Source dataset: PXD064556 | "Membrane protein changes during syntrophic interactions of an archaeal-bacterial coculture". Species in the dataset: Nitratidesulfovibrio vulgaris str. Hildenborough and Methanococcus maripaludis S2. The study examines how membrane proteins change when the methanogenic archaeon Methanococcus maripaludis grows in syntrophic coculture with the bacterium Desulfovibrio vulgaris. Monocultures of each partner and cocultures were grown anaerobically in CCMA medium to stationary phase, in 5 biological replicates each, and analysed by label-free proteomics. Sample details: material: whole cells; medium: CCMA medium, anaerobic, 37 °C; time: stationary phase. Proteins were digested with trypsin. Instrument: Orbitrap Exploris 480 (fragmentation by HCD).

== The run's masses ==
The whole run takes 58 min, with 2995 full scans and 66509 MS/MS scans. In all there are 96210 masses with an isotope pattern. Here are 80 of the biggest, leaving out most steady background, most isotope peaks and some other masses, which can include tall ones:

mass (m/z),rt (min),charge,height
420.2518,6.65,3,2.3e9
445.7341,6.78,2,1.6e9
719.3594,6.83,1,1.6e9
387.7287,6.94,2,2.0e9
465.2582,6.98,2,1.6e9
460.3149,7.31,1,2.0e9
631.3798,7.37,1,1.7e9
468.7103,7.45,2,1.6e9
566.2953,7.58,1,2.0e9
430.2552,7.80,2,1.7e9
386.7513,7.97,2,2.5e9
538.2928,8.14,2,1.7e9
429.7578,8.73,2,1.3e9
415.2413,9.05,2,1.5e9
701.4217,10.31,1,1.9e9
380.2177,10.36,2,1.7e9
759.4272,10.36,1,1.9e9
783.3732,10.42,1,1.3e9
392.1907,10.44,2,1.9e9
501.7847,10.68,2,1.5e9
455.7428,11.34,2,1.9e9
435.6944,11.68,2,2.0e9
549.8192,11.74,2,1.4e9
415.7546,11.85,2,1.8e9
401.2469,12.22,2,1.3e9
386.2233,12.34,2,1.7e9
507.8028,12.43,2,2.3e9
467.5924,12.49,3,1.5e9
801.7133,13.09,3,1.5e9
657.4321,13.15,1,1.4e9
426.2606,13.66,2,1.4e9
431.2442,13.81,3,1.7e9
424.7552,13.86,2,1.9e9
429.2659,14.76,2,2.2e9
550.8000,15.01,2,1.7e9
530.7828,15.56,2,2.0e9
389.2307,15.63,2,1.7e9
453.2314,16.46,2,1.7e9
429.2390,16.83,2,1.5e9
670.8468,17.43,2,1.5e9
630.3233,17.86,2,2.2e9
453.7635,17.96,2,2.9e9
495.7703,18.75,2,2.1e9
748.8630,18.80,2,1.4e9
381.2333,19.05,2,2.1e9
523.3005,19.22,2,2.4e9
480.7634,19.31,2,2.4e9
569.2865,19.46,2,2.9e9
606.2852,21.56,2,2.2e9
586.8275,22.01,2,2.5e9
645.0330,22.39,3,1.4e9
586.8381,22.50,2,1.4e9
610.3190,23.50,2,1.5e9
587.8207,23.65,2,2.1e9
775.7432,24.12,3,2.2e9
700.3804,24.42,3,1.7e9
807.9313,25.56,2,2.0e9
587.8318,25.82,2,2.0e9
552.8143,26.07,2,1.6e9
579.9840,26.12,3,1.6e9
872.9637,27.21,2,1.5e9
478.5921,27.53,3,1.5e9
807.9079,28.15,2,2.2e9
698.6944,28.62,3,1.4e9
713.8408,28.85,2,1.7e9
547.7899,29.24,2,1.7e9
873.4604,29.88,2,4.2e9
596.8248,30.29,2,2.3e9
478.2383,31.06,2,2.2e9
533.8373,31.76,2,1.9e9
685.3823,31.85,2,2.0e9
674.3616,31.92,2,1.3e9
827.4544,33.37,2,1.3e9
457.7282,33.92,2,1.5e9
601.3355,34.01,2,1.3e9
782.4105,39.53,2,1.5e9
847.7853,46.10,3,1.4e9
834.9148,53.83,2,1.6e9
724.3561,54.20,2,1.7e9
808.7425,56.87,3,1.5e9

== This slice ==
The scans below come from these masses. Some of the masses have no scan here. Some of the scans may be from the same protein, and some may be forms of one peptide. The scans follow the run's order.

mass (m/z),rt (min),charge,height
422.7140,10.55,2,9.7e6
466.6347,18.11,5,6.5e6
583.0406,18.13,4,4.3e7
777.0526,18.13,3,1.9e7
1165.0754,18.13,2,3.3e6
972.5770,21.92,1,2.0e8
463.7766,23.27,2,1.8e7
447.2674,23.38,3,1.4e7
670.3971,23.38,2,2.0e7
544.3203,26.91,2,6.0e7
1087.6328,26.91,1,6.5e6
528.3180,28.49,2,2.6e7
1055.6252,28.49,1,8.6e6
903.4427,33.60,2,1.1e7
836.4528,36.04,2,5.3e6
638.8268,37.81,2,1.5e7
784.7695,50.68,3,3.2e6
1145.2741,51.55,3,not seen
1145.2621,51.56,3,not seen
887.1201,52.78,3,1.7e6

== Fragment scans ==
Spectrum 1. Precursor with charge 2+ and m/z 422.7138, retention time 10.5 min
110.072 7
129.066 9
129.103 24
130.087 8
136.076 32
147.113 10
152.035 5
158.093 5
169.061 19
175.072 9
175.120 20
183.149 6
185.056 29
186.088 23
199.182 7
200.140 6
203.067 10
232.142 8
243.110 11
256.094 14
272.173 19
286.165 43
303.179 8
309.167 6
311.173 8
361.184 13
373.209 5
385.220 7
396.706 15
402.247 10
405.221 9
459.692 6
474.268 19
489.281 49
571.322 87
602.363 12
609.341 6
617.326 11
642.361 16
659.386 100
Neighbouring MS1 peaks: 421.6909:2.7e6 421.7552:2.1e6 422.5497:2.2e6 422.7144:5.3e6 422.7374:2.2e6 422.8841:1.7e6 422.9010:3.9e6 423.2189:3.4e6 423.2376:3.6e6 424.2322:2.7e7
Assignments:
ion	m/z
y1 +R	175.120
y2 +G	232.142
y3 +E	361.184
y4 +L	474.268
y5 +P	571.322
y5^2	286.165
y6 +A	642.361
b2 +DS	203.067
y1-NH3	158.093
b2-H2O	185.056
b3-H2O	256.094
a2	175.072
Top candidate: DSAPLEGR (0.99)

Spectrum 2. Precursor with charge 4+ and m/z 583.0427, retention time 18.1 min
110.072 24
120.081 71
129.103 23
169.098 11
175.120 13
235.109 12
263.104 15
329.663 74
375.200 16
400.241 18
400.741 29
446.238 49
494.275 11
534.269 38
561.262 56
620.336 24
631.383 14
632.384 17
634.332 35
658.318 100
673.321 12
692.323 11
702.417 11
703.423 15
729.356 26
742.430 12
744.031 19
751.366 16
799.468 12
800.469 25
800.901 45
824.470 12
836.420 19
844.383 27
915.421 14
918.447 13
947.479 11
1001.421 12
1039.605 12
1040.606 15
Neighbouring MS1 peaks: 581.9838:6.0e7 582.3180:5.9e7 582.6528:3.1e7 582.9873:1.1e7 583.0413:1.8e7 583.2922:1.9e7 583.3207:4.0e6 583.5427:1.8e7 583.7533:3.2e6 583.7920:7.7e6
Assignments:
ion	m/z
y1 +R	175.120
y3 +AE	375.200
y4 +A	446.238
y5 +D	561.262
y6 +P	658.318
y6^2	329.663
y7 +A	729.356
y8 +D	844.383
y9 +A	915.421
y17^2	918.447
y21^3	744.031
b5	494.275
b12^2	634.332
b15^2 +FAD	800.901
b15^3	534.269
b16^2 +A	836.420
a2	129.103
int AP	169.098
imm. H	110.072
imm. F	120.081
Top candidate: VGVTHVELHTGHFADAPDAAER (0.99)

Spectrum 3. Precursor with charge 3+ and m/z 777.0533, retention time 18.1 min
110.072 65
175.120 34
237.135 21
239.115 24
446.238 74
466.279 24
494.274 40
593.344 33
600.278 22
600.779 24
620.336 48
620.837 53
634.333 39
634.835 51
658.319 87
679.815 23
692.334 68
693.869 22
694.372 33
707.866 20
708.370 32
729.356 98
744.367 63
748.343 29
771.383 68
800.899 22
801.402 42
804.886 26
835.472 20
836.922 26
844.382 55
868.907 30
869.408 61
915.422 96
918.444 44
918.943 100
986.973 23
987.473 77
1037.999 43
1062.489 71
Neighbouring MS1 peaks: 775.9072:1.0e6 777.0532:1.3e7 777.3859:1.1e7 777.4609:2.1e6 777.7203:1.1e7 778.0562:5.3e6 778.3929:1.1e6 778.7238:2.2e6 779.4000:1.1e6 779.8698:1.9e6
Same neutral mass as scan 2, at another charge and at about the same time. Recurring here: scan 2's b15^2, y1, y4, y6, y7, y8, y9 and y17^2.
Assignments:
ion	m/z
y1 +R	175.120
y4 +AAE	446.238
y6 +PD	658.319
y7 +A	729.356
y8 +D	844.382
y9 +A	915.422
y10 +F	1062.489
y11^2 +H	600.278
y16^2	868.907
y17^2 +V	918.444
y18^2 +H	986.973
b5	494.274
b6 +V	593.344
b8 +EL	835.472
b12^2	634.333
b13^2 +F	707.866
b15^2 +AD	800.899
a5	466.279
p-NH3^3	771.383
int HV	237.135
int TH	239.115
imm. H	110.072
y11^2+i	600.779
b12^2+i	634.835
b13^2+i	708.370
b15^2+i	801.402
y16^2+i	869.408
Top candidate: VGVTHVELHTGHFADAPDAAER (0.99)

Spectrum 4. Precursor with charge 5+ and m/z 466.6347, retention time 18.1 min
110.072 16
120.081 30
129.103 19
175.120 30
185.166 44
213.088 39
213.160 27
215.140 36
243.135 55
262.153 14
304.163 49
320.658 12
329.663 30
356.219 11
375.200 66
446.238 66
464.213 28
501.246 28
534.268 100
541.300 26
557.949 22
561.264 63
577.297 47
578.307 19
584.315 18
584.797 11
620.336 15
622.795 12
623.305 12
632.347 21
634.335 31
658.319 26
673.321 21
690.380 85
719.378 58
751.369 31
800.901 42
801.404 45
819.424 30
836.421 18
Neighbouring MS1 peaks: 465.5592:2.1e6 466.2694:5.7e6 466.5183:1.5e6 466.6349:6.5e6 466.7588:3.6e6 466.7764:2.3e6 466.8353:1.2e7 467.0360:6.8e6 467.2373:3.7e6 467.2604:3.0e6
Same neutral mass as scan 3, in a different charge state and at about the same time. Recurring here: that scan's b12^2, b15^2, y1, y4 and y6.
Assignments:
ion	m/z
y1 +R	175.120
y2 +E	304.163
y3 +A	375.200
y4 +A	446.238
y5 +D	561.264
y6 +P	658.319
y6^2	329.663
b12^2	634.335
b15^2 +FAD	800.901
b15^3	534.268
b16^2 +A	836.421
b16^3	557.949
y6-H2O^2	320.658
a2	129.103
int PD	213.088
imm. H	110.072
imm. F	120.081
b15^2+i	801.404
Top candidate: VGVTHVELHTGHFADAPDAAER (0.90)
Likely also present: IEIISDSR (2+, m/z 466.76): b2 243.135, y2 262.153, b3 356.219, y4 464.213, y5 577.297, y6 690.380, y7 819.424

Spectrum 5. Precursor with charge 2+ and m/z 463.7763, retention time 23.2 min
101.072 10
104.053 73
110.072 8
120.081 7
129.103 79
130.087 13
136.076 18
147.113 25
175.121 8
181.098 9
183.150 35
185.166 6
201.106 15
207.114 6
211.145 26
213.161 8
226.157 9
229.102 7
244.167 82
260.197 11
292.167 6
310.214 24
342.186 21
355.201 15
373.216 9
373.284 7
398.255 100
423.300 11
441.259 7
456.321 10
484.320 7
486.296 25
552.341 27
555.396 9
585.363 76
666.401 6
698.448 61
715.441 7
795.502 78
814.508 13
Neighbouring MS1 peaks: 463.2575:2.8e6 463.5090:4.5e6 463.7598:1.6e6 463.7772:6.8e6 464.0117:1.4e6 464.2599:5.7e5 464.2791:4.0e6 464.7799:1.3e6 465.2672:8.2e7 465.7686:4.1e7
Assignments:
ion	m/z
y1 +K	147.113
y2 +P	244.167
y4 +IE	486.296
y5 +V	585.363
y6 +I	698.448
y7 +P	795.502
y7^2	398.255
b2 +MP	229.102
b3 +I	342.186
b4 +V	441.259
y1-H2O	129.103
y1-NH3	130.087
y2-H2O	226.157
y3-H2O	355.201
a2	201.106
int PI-CO	183.150
int IV-CO	185.166
int PI	211.145
int IV	213.161
int PIV	310.214
int PIVI	423.300
int PIVIE	552.341
imm. M	104.053
Top candidate: MPIVIEPK (0.99)

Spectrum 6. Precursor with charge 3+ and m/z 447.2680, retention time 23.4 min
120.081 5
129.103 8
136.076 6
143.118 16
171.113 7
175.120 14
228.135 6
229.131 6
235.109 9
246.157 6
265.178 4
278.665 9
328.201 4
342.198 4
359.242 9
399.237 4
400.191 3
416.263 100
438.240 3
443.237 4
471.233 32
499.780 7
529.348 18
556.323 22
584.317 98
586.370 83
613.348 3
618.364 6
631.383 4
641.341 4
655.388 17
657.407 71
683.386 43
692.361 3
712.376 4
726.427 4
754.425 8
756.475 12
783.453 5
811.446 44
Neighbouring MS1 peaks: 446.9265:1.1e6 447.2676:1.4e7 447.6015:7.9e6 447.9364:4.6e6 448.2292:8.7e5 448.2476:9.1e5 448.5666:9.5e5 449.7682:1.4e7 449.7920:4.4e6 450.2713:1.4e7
Assignments:
ion	m/z
y1 +R	175.120
y2 +A	246.157
y3 +L	359.242
y4 +G	416.263
y5 +I	529.348
y5^2	265.178
y6 +G	586.370
y7 +A	657.407
y8 +V	756.475
b4	471.233
b5 +I	584.317
b6 +V	683.386
b6^2	342.198
b7 +A	754.425
b8 +G	811.446
y2-NH3	229.131
y4-NH3	399.237
a4	443.237
a5	556.323
a6	655.388
a7	726.427
a8	783.453
int VA-CO	143.118
int VA	171.113
int VAG	228.135
Top candidate: QRDAIVAGIGLAR (0.99)

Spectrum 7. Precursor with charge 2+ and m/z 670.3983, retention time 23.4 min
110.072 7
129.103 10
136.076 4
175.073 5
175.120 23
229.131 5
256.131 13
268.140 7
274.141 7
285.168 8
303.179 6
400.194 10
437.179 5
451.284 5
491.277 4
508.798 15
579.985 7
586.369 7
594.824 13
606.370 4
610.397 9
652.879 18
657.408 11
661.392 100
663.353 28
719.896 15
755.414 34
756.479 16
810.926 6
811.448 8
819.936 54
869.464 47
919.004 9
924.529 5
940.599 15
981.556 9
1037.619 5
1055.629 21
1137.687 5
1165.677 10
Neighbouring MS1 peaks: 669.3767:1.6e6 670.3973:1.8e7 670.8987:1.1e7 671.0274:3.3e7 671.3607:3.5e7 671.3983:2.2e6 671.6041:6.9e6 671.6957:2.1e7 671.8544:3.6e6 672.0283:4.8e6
The same neutral mass as scan 6, at another charge and at about the same time. Shared peaks include scan 6's b8, y1, y6, y7 and y8.
Assignments:
ion	m/z
y1 +R	175.120
y6	586.369
y7 +A	657.408
y8 +V	756.479
y10 +AI	940.599
y11 +D	1055.629
y12^2 +R	606.370
b2 +QR	285.168
b3 +D	400.194
b8	811.448
b9 +I	924.529
b10 +G	981.556
b10^2	491.277
b12 +LA	1165.677
y2-NH3	229.131
y11-H2O	1037.619
b2-NH3	268.140
a12	1137.687
p-H2O^2	661.392
Top candidate: QRDAIVAGIGLAR (0.99)

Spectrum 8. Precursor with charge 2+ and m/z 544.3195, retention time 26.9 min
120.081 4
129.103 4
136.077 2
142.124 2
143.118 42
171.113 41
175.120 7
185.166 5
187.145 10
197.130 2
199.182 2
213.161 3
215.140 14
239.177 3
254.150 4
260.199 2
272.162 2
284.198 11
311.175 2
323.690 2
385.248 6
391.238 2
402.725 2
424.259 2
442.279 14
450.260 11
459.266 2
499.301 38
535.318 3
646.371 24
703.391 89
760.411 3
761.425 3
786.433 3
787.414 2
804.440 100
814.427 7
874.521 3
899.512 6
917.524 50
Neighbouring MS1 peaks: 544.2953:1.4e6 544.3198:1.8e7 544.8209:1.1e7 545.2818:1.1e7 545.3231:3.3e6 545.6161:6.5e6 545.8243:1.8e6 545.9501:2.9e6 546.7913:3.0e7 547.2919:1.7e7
Assignments:
ion	m/z
y1 +R	175.120
y4 +PAV	442.279
y5 +G	499.301
y6 +F	646.371
y6^2	323.690
y7 +G	703.391
y8 +T	804.440
y8^2	402.725
y9 +L	917.524
y9^2	459.266
b2 +AV	171.113
b3 +L	284.198
b4 +T	385.248
y8-H2O	786.433
y8-NH3	787.414
y9-H2O	899.512
y9-H2O^2	450.260
b5-H2O	424.259
a2	143.118
p-H2O^2	535.318
int VL-CO	185.166
int LT-CO	187.145
int LT-H2O	197.130
int VL	213.161
int LT	215.140
int LTG-H2O	254.150
int LTG	272.162
imm. F	120.081
Top candidate: AVLTGFGPAVR (0.99)

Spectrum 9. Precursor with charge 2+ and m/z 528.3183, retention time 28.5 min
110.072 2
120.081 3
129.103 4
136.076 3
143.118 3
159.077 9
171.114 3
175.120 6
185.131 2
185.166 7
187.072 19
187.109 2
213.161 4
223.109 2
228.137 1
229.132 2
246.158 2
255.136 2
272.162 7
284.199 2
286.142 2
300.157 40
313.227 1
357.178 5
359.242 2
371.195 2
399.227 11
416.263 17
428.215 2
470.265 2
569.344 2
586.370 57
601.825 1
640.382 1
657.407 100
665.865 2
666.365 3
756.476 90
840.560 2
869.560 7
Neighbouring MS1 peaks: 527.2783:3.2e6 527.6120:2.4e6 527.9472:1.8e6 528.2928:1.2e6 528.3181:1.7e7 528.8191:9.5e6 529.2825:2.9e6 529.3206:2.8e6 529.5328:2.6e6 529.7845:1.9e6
Compared with scan 7, this peptide measures about 284.16 Da lighter. The peaks in common include that scan's y1, y6, y7 and y8.
Assignments:
ion	m/z
y1 +R	175.120
y2 +A	246.158
y3 +L	359.242
y4 +G	416.263
y6 +GI	586.370
y7 +A	657.407
y8 +V	756.476
y9 +I	869.560
b2 +DA	187.072
b3 +I	300.157
b4 +V	399.227
b5 +A	470.265
y2-NH3	229.132
y6-NH3	569.344
y7-NH3	640.382
a2	159.077
a3	272.162
int VA-CO	143.118
int VA	171.114
int AI	185.131
int IV-CO	185.166
int IV	213.161
int VAG	228.137
int AIV	284.199
Top candidate: DAIVAGIGLAR (0.99)

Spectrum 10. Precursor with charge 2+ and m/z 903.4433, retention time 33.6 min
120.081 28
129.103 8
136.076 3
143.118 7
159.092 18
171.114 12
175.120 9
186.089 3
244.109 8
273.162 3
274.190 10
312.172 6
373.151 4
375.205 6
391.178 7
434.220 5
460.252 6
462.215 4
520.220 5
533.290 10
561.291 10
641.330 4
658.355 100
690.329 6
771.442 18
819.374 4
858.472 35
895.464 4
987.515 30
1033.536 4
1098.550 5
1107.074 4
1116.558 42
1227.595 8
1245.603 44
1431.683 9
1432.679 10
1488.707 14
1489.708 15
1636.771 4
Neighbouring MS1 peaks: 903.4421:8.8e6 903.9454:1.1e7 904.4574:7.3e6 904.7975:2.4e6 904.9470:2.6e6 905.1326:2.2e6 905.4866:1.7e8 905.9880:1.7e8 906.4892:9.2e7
Assignments:
ion	m/z
y1 +R	175.120
y2 +V	274.190
y4 +GE	460.252
y6 +PT	658.355
y7 +L	771.442
y8 +S	858.472
y9 +E	987.515
y10 +E	1116.558
y12 +WE	1431.683
y13 +G	1488.707
b2 +VA	171.114
b4 +FG	375.205
b5 +W	561.291
b6 +E	690.329
b7 +E	819.374
y6-NH3	641.330
y10-H2O	1098.550
y11-H2O	1227.595
a2	143.118
a5	533.290
int GW	244.109
int GWE	373.151
int FGW	391.178
int AFGW	462.215
int FGWE	520.220
imm. F	120.081
imm. W	159.092
y12+i	1432.679
y13+i	1489.708
Top candidate: VAFGWEEESLPTGEVR (0.99)

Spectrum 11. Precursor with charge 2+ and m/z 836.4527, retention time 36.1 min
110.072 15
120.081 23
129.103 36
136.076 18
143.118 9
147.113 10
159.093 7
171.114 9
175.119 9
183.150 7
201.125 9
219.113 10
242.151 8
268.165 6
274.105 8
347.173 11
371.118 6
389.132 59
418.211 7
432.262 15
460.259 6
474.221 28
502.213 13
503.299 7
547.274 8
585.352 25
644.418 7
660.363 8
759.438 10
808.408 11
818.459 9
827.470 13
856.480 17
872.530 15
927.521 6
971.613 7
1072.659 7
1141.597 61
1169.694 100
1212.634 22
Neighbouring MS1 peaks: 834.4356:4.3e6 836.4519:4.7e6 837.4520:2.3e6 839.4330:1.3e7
Assignments:
ion	m/z
y1 +K	147.113
y3 +RE	432.262
y5 +VL	644.418
y6 +D	759.438
y7 +L	872.530
y10 +PTV	1169.694
y10^2	585.352
b3 +SGE	274.105
b4 +D	389.132
b5 +I	502.213
y1-H2O	129.103
b4-H2O	371.118
a5	474.221
int TV	201.125
Top candidate: SGEDIPTVLDVLREK with an M+1 precursor (0.99)

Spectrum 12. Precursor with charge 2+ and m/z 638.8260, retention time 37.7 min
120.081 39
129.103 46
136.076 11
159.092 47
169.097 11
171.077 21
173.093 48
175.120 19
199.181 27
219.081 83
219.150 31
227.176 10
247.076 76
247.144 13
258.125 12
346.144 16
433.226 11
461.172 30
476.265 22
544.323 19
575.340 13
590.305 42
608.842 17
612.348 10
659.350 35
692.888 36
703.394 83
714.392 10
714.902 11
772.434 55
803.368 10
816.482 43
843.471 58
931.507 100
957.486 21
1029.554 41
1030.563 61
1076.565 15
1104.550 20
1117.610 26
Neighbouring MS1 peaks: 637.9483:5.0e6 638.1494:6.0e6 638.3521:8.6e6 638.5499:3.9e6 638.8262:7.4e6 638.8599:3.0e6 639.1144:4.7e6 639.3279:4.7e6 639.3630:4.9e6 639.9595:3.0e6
Assignments:
ion	m/z
y2 +PG	173.093
y4 +RF	476.265
y5 +N	590.305
y6 +I	703.394
y7 +I	816.482
y8 +D	931.507
y9 +V	1030.563
b2 +DM	247.076
b3 +V	346.144
b4 +D	461.172
b8	957.486
b9 +F	1104.550
a2	219.081
a9	1076.565
int II-CO	199.181
int II	227.176
imm. F	120.081
Top candidate: DMVDIINRFPG (0.99)
Likely also present: VFWALDANLAR (2+, m/z 638.35): y1 175.120, b2 247.144, b3 433.226, y5 544.323, y6 659.350, y7 772.434, y8 843.471, y9 1029.554

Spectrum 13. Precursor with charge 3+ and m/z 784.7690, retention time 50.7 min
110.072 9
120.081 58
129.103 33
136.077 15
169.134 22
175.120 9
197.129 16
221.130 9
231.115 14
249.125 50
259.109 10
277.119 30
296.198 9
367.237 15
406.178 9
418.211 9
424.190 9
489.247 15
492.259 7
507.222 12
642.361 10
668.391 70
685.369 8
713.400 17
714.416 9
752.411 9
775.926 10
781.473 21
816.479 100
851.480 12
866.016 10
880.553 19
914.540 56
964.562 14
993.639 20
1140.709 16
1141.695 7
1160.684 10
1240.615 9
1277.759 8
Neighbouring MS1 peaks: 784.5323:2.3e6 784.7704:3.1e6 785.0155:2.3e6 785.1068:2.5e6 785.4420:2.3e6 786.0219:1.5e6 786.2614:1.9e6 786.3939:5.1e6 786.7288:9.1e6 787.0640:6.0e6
Assignments:
ion	m/z
y1 +R	175.120
y5	668.391
y6 +I	781.473
y7 +V	880.553
y8 +L	993.639
y9 +F	1140.709
y10 +H	1277.759
y14^2	816.479
y15^2 +V	866.016
y16^2 +P	914.540
b2 +EF	277.119
b3 +F	424.190
b2-H2O	259.109
b3-H2O	406.178
b4-H2O	507.222
a2	249.125
int PV-CO	169.134
int PV	197.129
int VPV	296.198
int PVGTH	492.259
imm. H	110.072
imm. F	120.081
Top candidate: EFFTPVPVGTHFLVIPPWLR (0.99)

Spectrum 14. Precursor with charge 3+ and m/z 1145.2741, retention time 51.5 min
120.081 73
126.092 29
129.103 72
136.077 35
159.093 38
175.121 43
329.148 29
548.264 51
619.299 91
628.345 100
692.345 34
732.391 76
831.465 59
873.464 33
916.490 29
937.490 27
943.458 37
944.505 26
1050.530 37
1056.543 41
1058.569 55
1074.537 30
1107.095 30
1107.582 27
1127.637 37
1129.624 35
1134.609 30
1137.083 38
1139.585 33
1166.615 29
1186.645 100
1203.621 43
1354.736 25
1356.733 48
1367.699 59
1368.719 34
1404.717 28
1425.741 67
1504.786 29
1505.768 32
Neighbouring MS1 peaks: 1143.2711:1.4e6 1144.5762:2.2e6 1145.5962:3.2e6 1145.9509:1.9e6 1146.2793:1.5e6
Assignments:
ion	m/z
y1 +R	175.121
y5	628.345
y8 +EAD	943.458
y9 +I	1056.543
y10 +F	1203.621
y13 +TSL	1504.786
y16^2 +GIA	873.464
b20-NH3^2	1107.095
imm. F	120.081
imm. Y	136.077
Top candidate: VDFLQAYVKPFHEIGIATSLFIEADPDQIR with an M+1 precursor (0.55); else VDFLQ(deam)AYVKPFHEIGIATSLFIEADPDQIR (0.05)
Deamidation and a 13C precursor both add about 1 Da.

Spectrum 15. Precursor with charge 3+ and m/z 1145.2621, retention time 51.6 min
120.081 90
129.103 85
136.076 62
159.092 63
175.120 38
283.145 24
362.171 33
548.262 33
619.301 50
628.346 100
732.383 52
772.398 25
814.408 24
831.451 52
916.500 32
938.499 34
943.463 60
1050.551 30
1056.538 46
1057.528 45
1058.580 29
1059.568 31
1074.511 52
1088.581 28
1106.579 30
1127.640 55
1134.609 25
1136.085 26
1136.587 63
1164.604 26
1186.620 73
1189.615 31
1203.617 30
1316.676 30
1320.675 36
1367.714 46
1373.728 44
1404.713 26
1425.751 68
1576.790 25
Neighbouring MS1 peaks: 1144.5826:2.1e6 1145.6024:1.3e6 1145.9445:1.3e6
Assignments:
ion	m/z
y1 +R	175.120
y5	628.346
y7 +AD	814.408
y8 +E	943.463
y9 +I	1056.538
y10 +F	1203.617
y11 +L	1316.676
y20^2	1136.587
b3 +VDF	362.171
b19^2	1059.568
b21^2 +LF	1189.615
b19-H2O^2	1050.551
imm. F	120.081
imm. Y	136.076
Top candidate: VDFLQ(deam)AYVKPFHEIGIATSLFIEADPDQIR (0.35)

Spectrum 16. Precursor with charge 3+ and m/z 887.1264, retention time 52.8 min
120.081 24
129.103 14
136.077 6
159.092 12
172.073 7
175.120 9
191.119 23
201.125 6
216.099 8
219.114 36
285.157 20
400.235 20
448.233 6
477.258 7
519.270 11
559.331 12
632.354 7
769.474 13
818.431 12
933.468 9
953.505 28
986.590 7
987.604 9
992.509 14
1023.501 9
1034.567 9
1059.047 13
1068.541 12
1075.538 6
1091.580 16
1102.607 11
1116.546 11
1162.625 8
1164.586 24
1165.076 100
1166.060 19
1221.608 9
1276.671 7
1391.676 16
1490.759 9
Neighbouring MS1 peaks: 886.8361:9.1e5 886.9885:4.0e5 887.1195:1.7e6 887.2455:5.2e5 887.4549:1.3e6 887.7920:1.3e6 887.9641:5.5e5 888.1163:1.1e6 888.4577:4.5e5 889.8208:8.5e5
Assignments:
ion	m/z
y1 +R	175.120
y3 +SW	448.233
y4 +A	519.270
y5 +L	632.354
y6 +W	818.431
y7 +D	933.468
y9 +AA	1075.538
y20^2	1164.586
b2 +AF	219.114
a2	191.119
imm. F	120.081
imm. W	159.092
Top candidate: AFLPDALLDREDVEAADWLASWR (0.90)

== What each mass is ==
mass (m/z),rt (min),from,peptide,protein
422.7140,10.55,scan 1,DSAPLEGR,prmA
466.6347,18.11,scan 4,VGVTHVELHTGHFADAPDAAER,pdxJ
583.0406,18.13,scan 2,VGVTHVELHTGHFADAPDAAER,pdxJ
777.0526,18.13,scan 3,VGVTHVELHTGHFADAPDAAER,pdxJ
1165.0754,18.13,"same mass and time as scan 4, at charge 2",VGVTHVELHTGHFADAPDAAER,pdxJ
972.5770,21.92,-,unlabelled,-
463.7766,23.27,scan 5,MPIVIEPK,prmA
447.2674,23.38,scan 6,QRDAIVAGIGLAR,pdxJ
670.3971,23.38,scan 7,QRDAIVAGIGLAR,pdxJ
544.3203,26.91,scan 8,AVLTGFGPAVR,pdxJ
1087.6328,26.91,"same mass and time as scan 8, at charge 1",AVLTGFGPAVR,pdxJ
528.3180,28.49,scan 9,DAIVAGIGLAR,pdxJ
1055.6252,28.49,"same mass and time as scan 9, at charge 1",DAIVAGIGLAR,pdxJ
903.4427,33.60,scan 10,VAFGWEEESLPTGEVR,prmA
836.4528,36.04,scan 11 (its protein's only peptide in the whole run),SGEDIPTVLDVLREK with an M+1 precursor,nifH (rests on one peptide)
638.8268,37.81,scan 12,DMVDIINRFPG,pdxJ
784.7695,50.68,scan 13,EFFTPVPVGTHFLVIPPWLR,prmA
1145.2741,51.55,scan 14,VDFLQAYVKPFHEIGIATSLFIEADPDQIR with an M+1 precursor (uncertain),"pdxJ, if the peptide is right"
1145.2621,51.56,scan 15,VDFLQ(deam)AYVKPFHEIGIATSLFIEADPDQIR (only a guess),"pdxJ, if the peptide is right"
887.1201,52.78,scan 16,AFLPDALLDREDVEAADWLASWR,prmA

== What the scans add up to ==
- Scans 1, 5, 10, 13 and 16: 5 peptides of Ribosomal protein L11 methyltransferase (prmA, Q729L1, Nitratidesulfovibrio vulgaris). These scans cover residues 27-42 and 62-120 of its 283 residues.
- Scans 2, 3, 4, 6, 7, 8, 9 and 12: 5 peptides of Pyridoxine 5'-phosphate synthase (pdxJ, Q3V891, Nitratidesulfovibrio vulgaris). These scans cover residues 145-166, 169-181 and 220-241 of its 241 residues. Scans 14 and 15 may belong here too.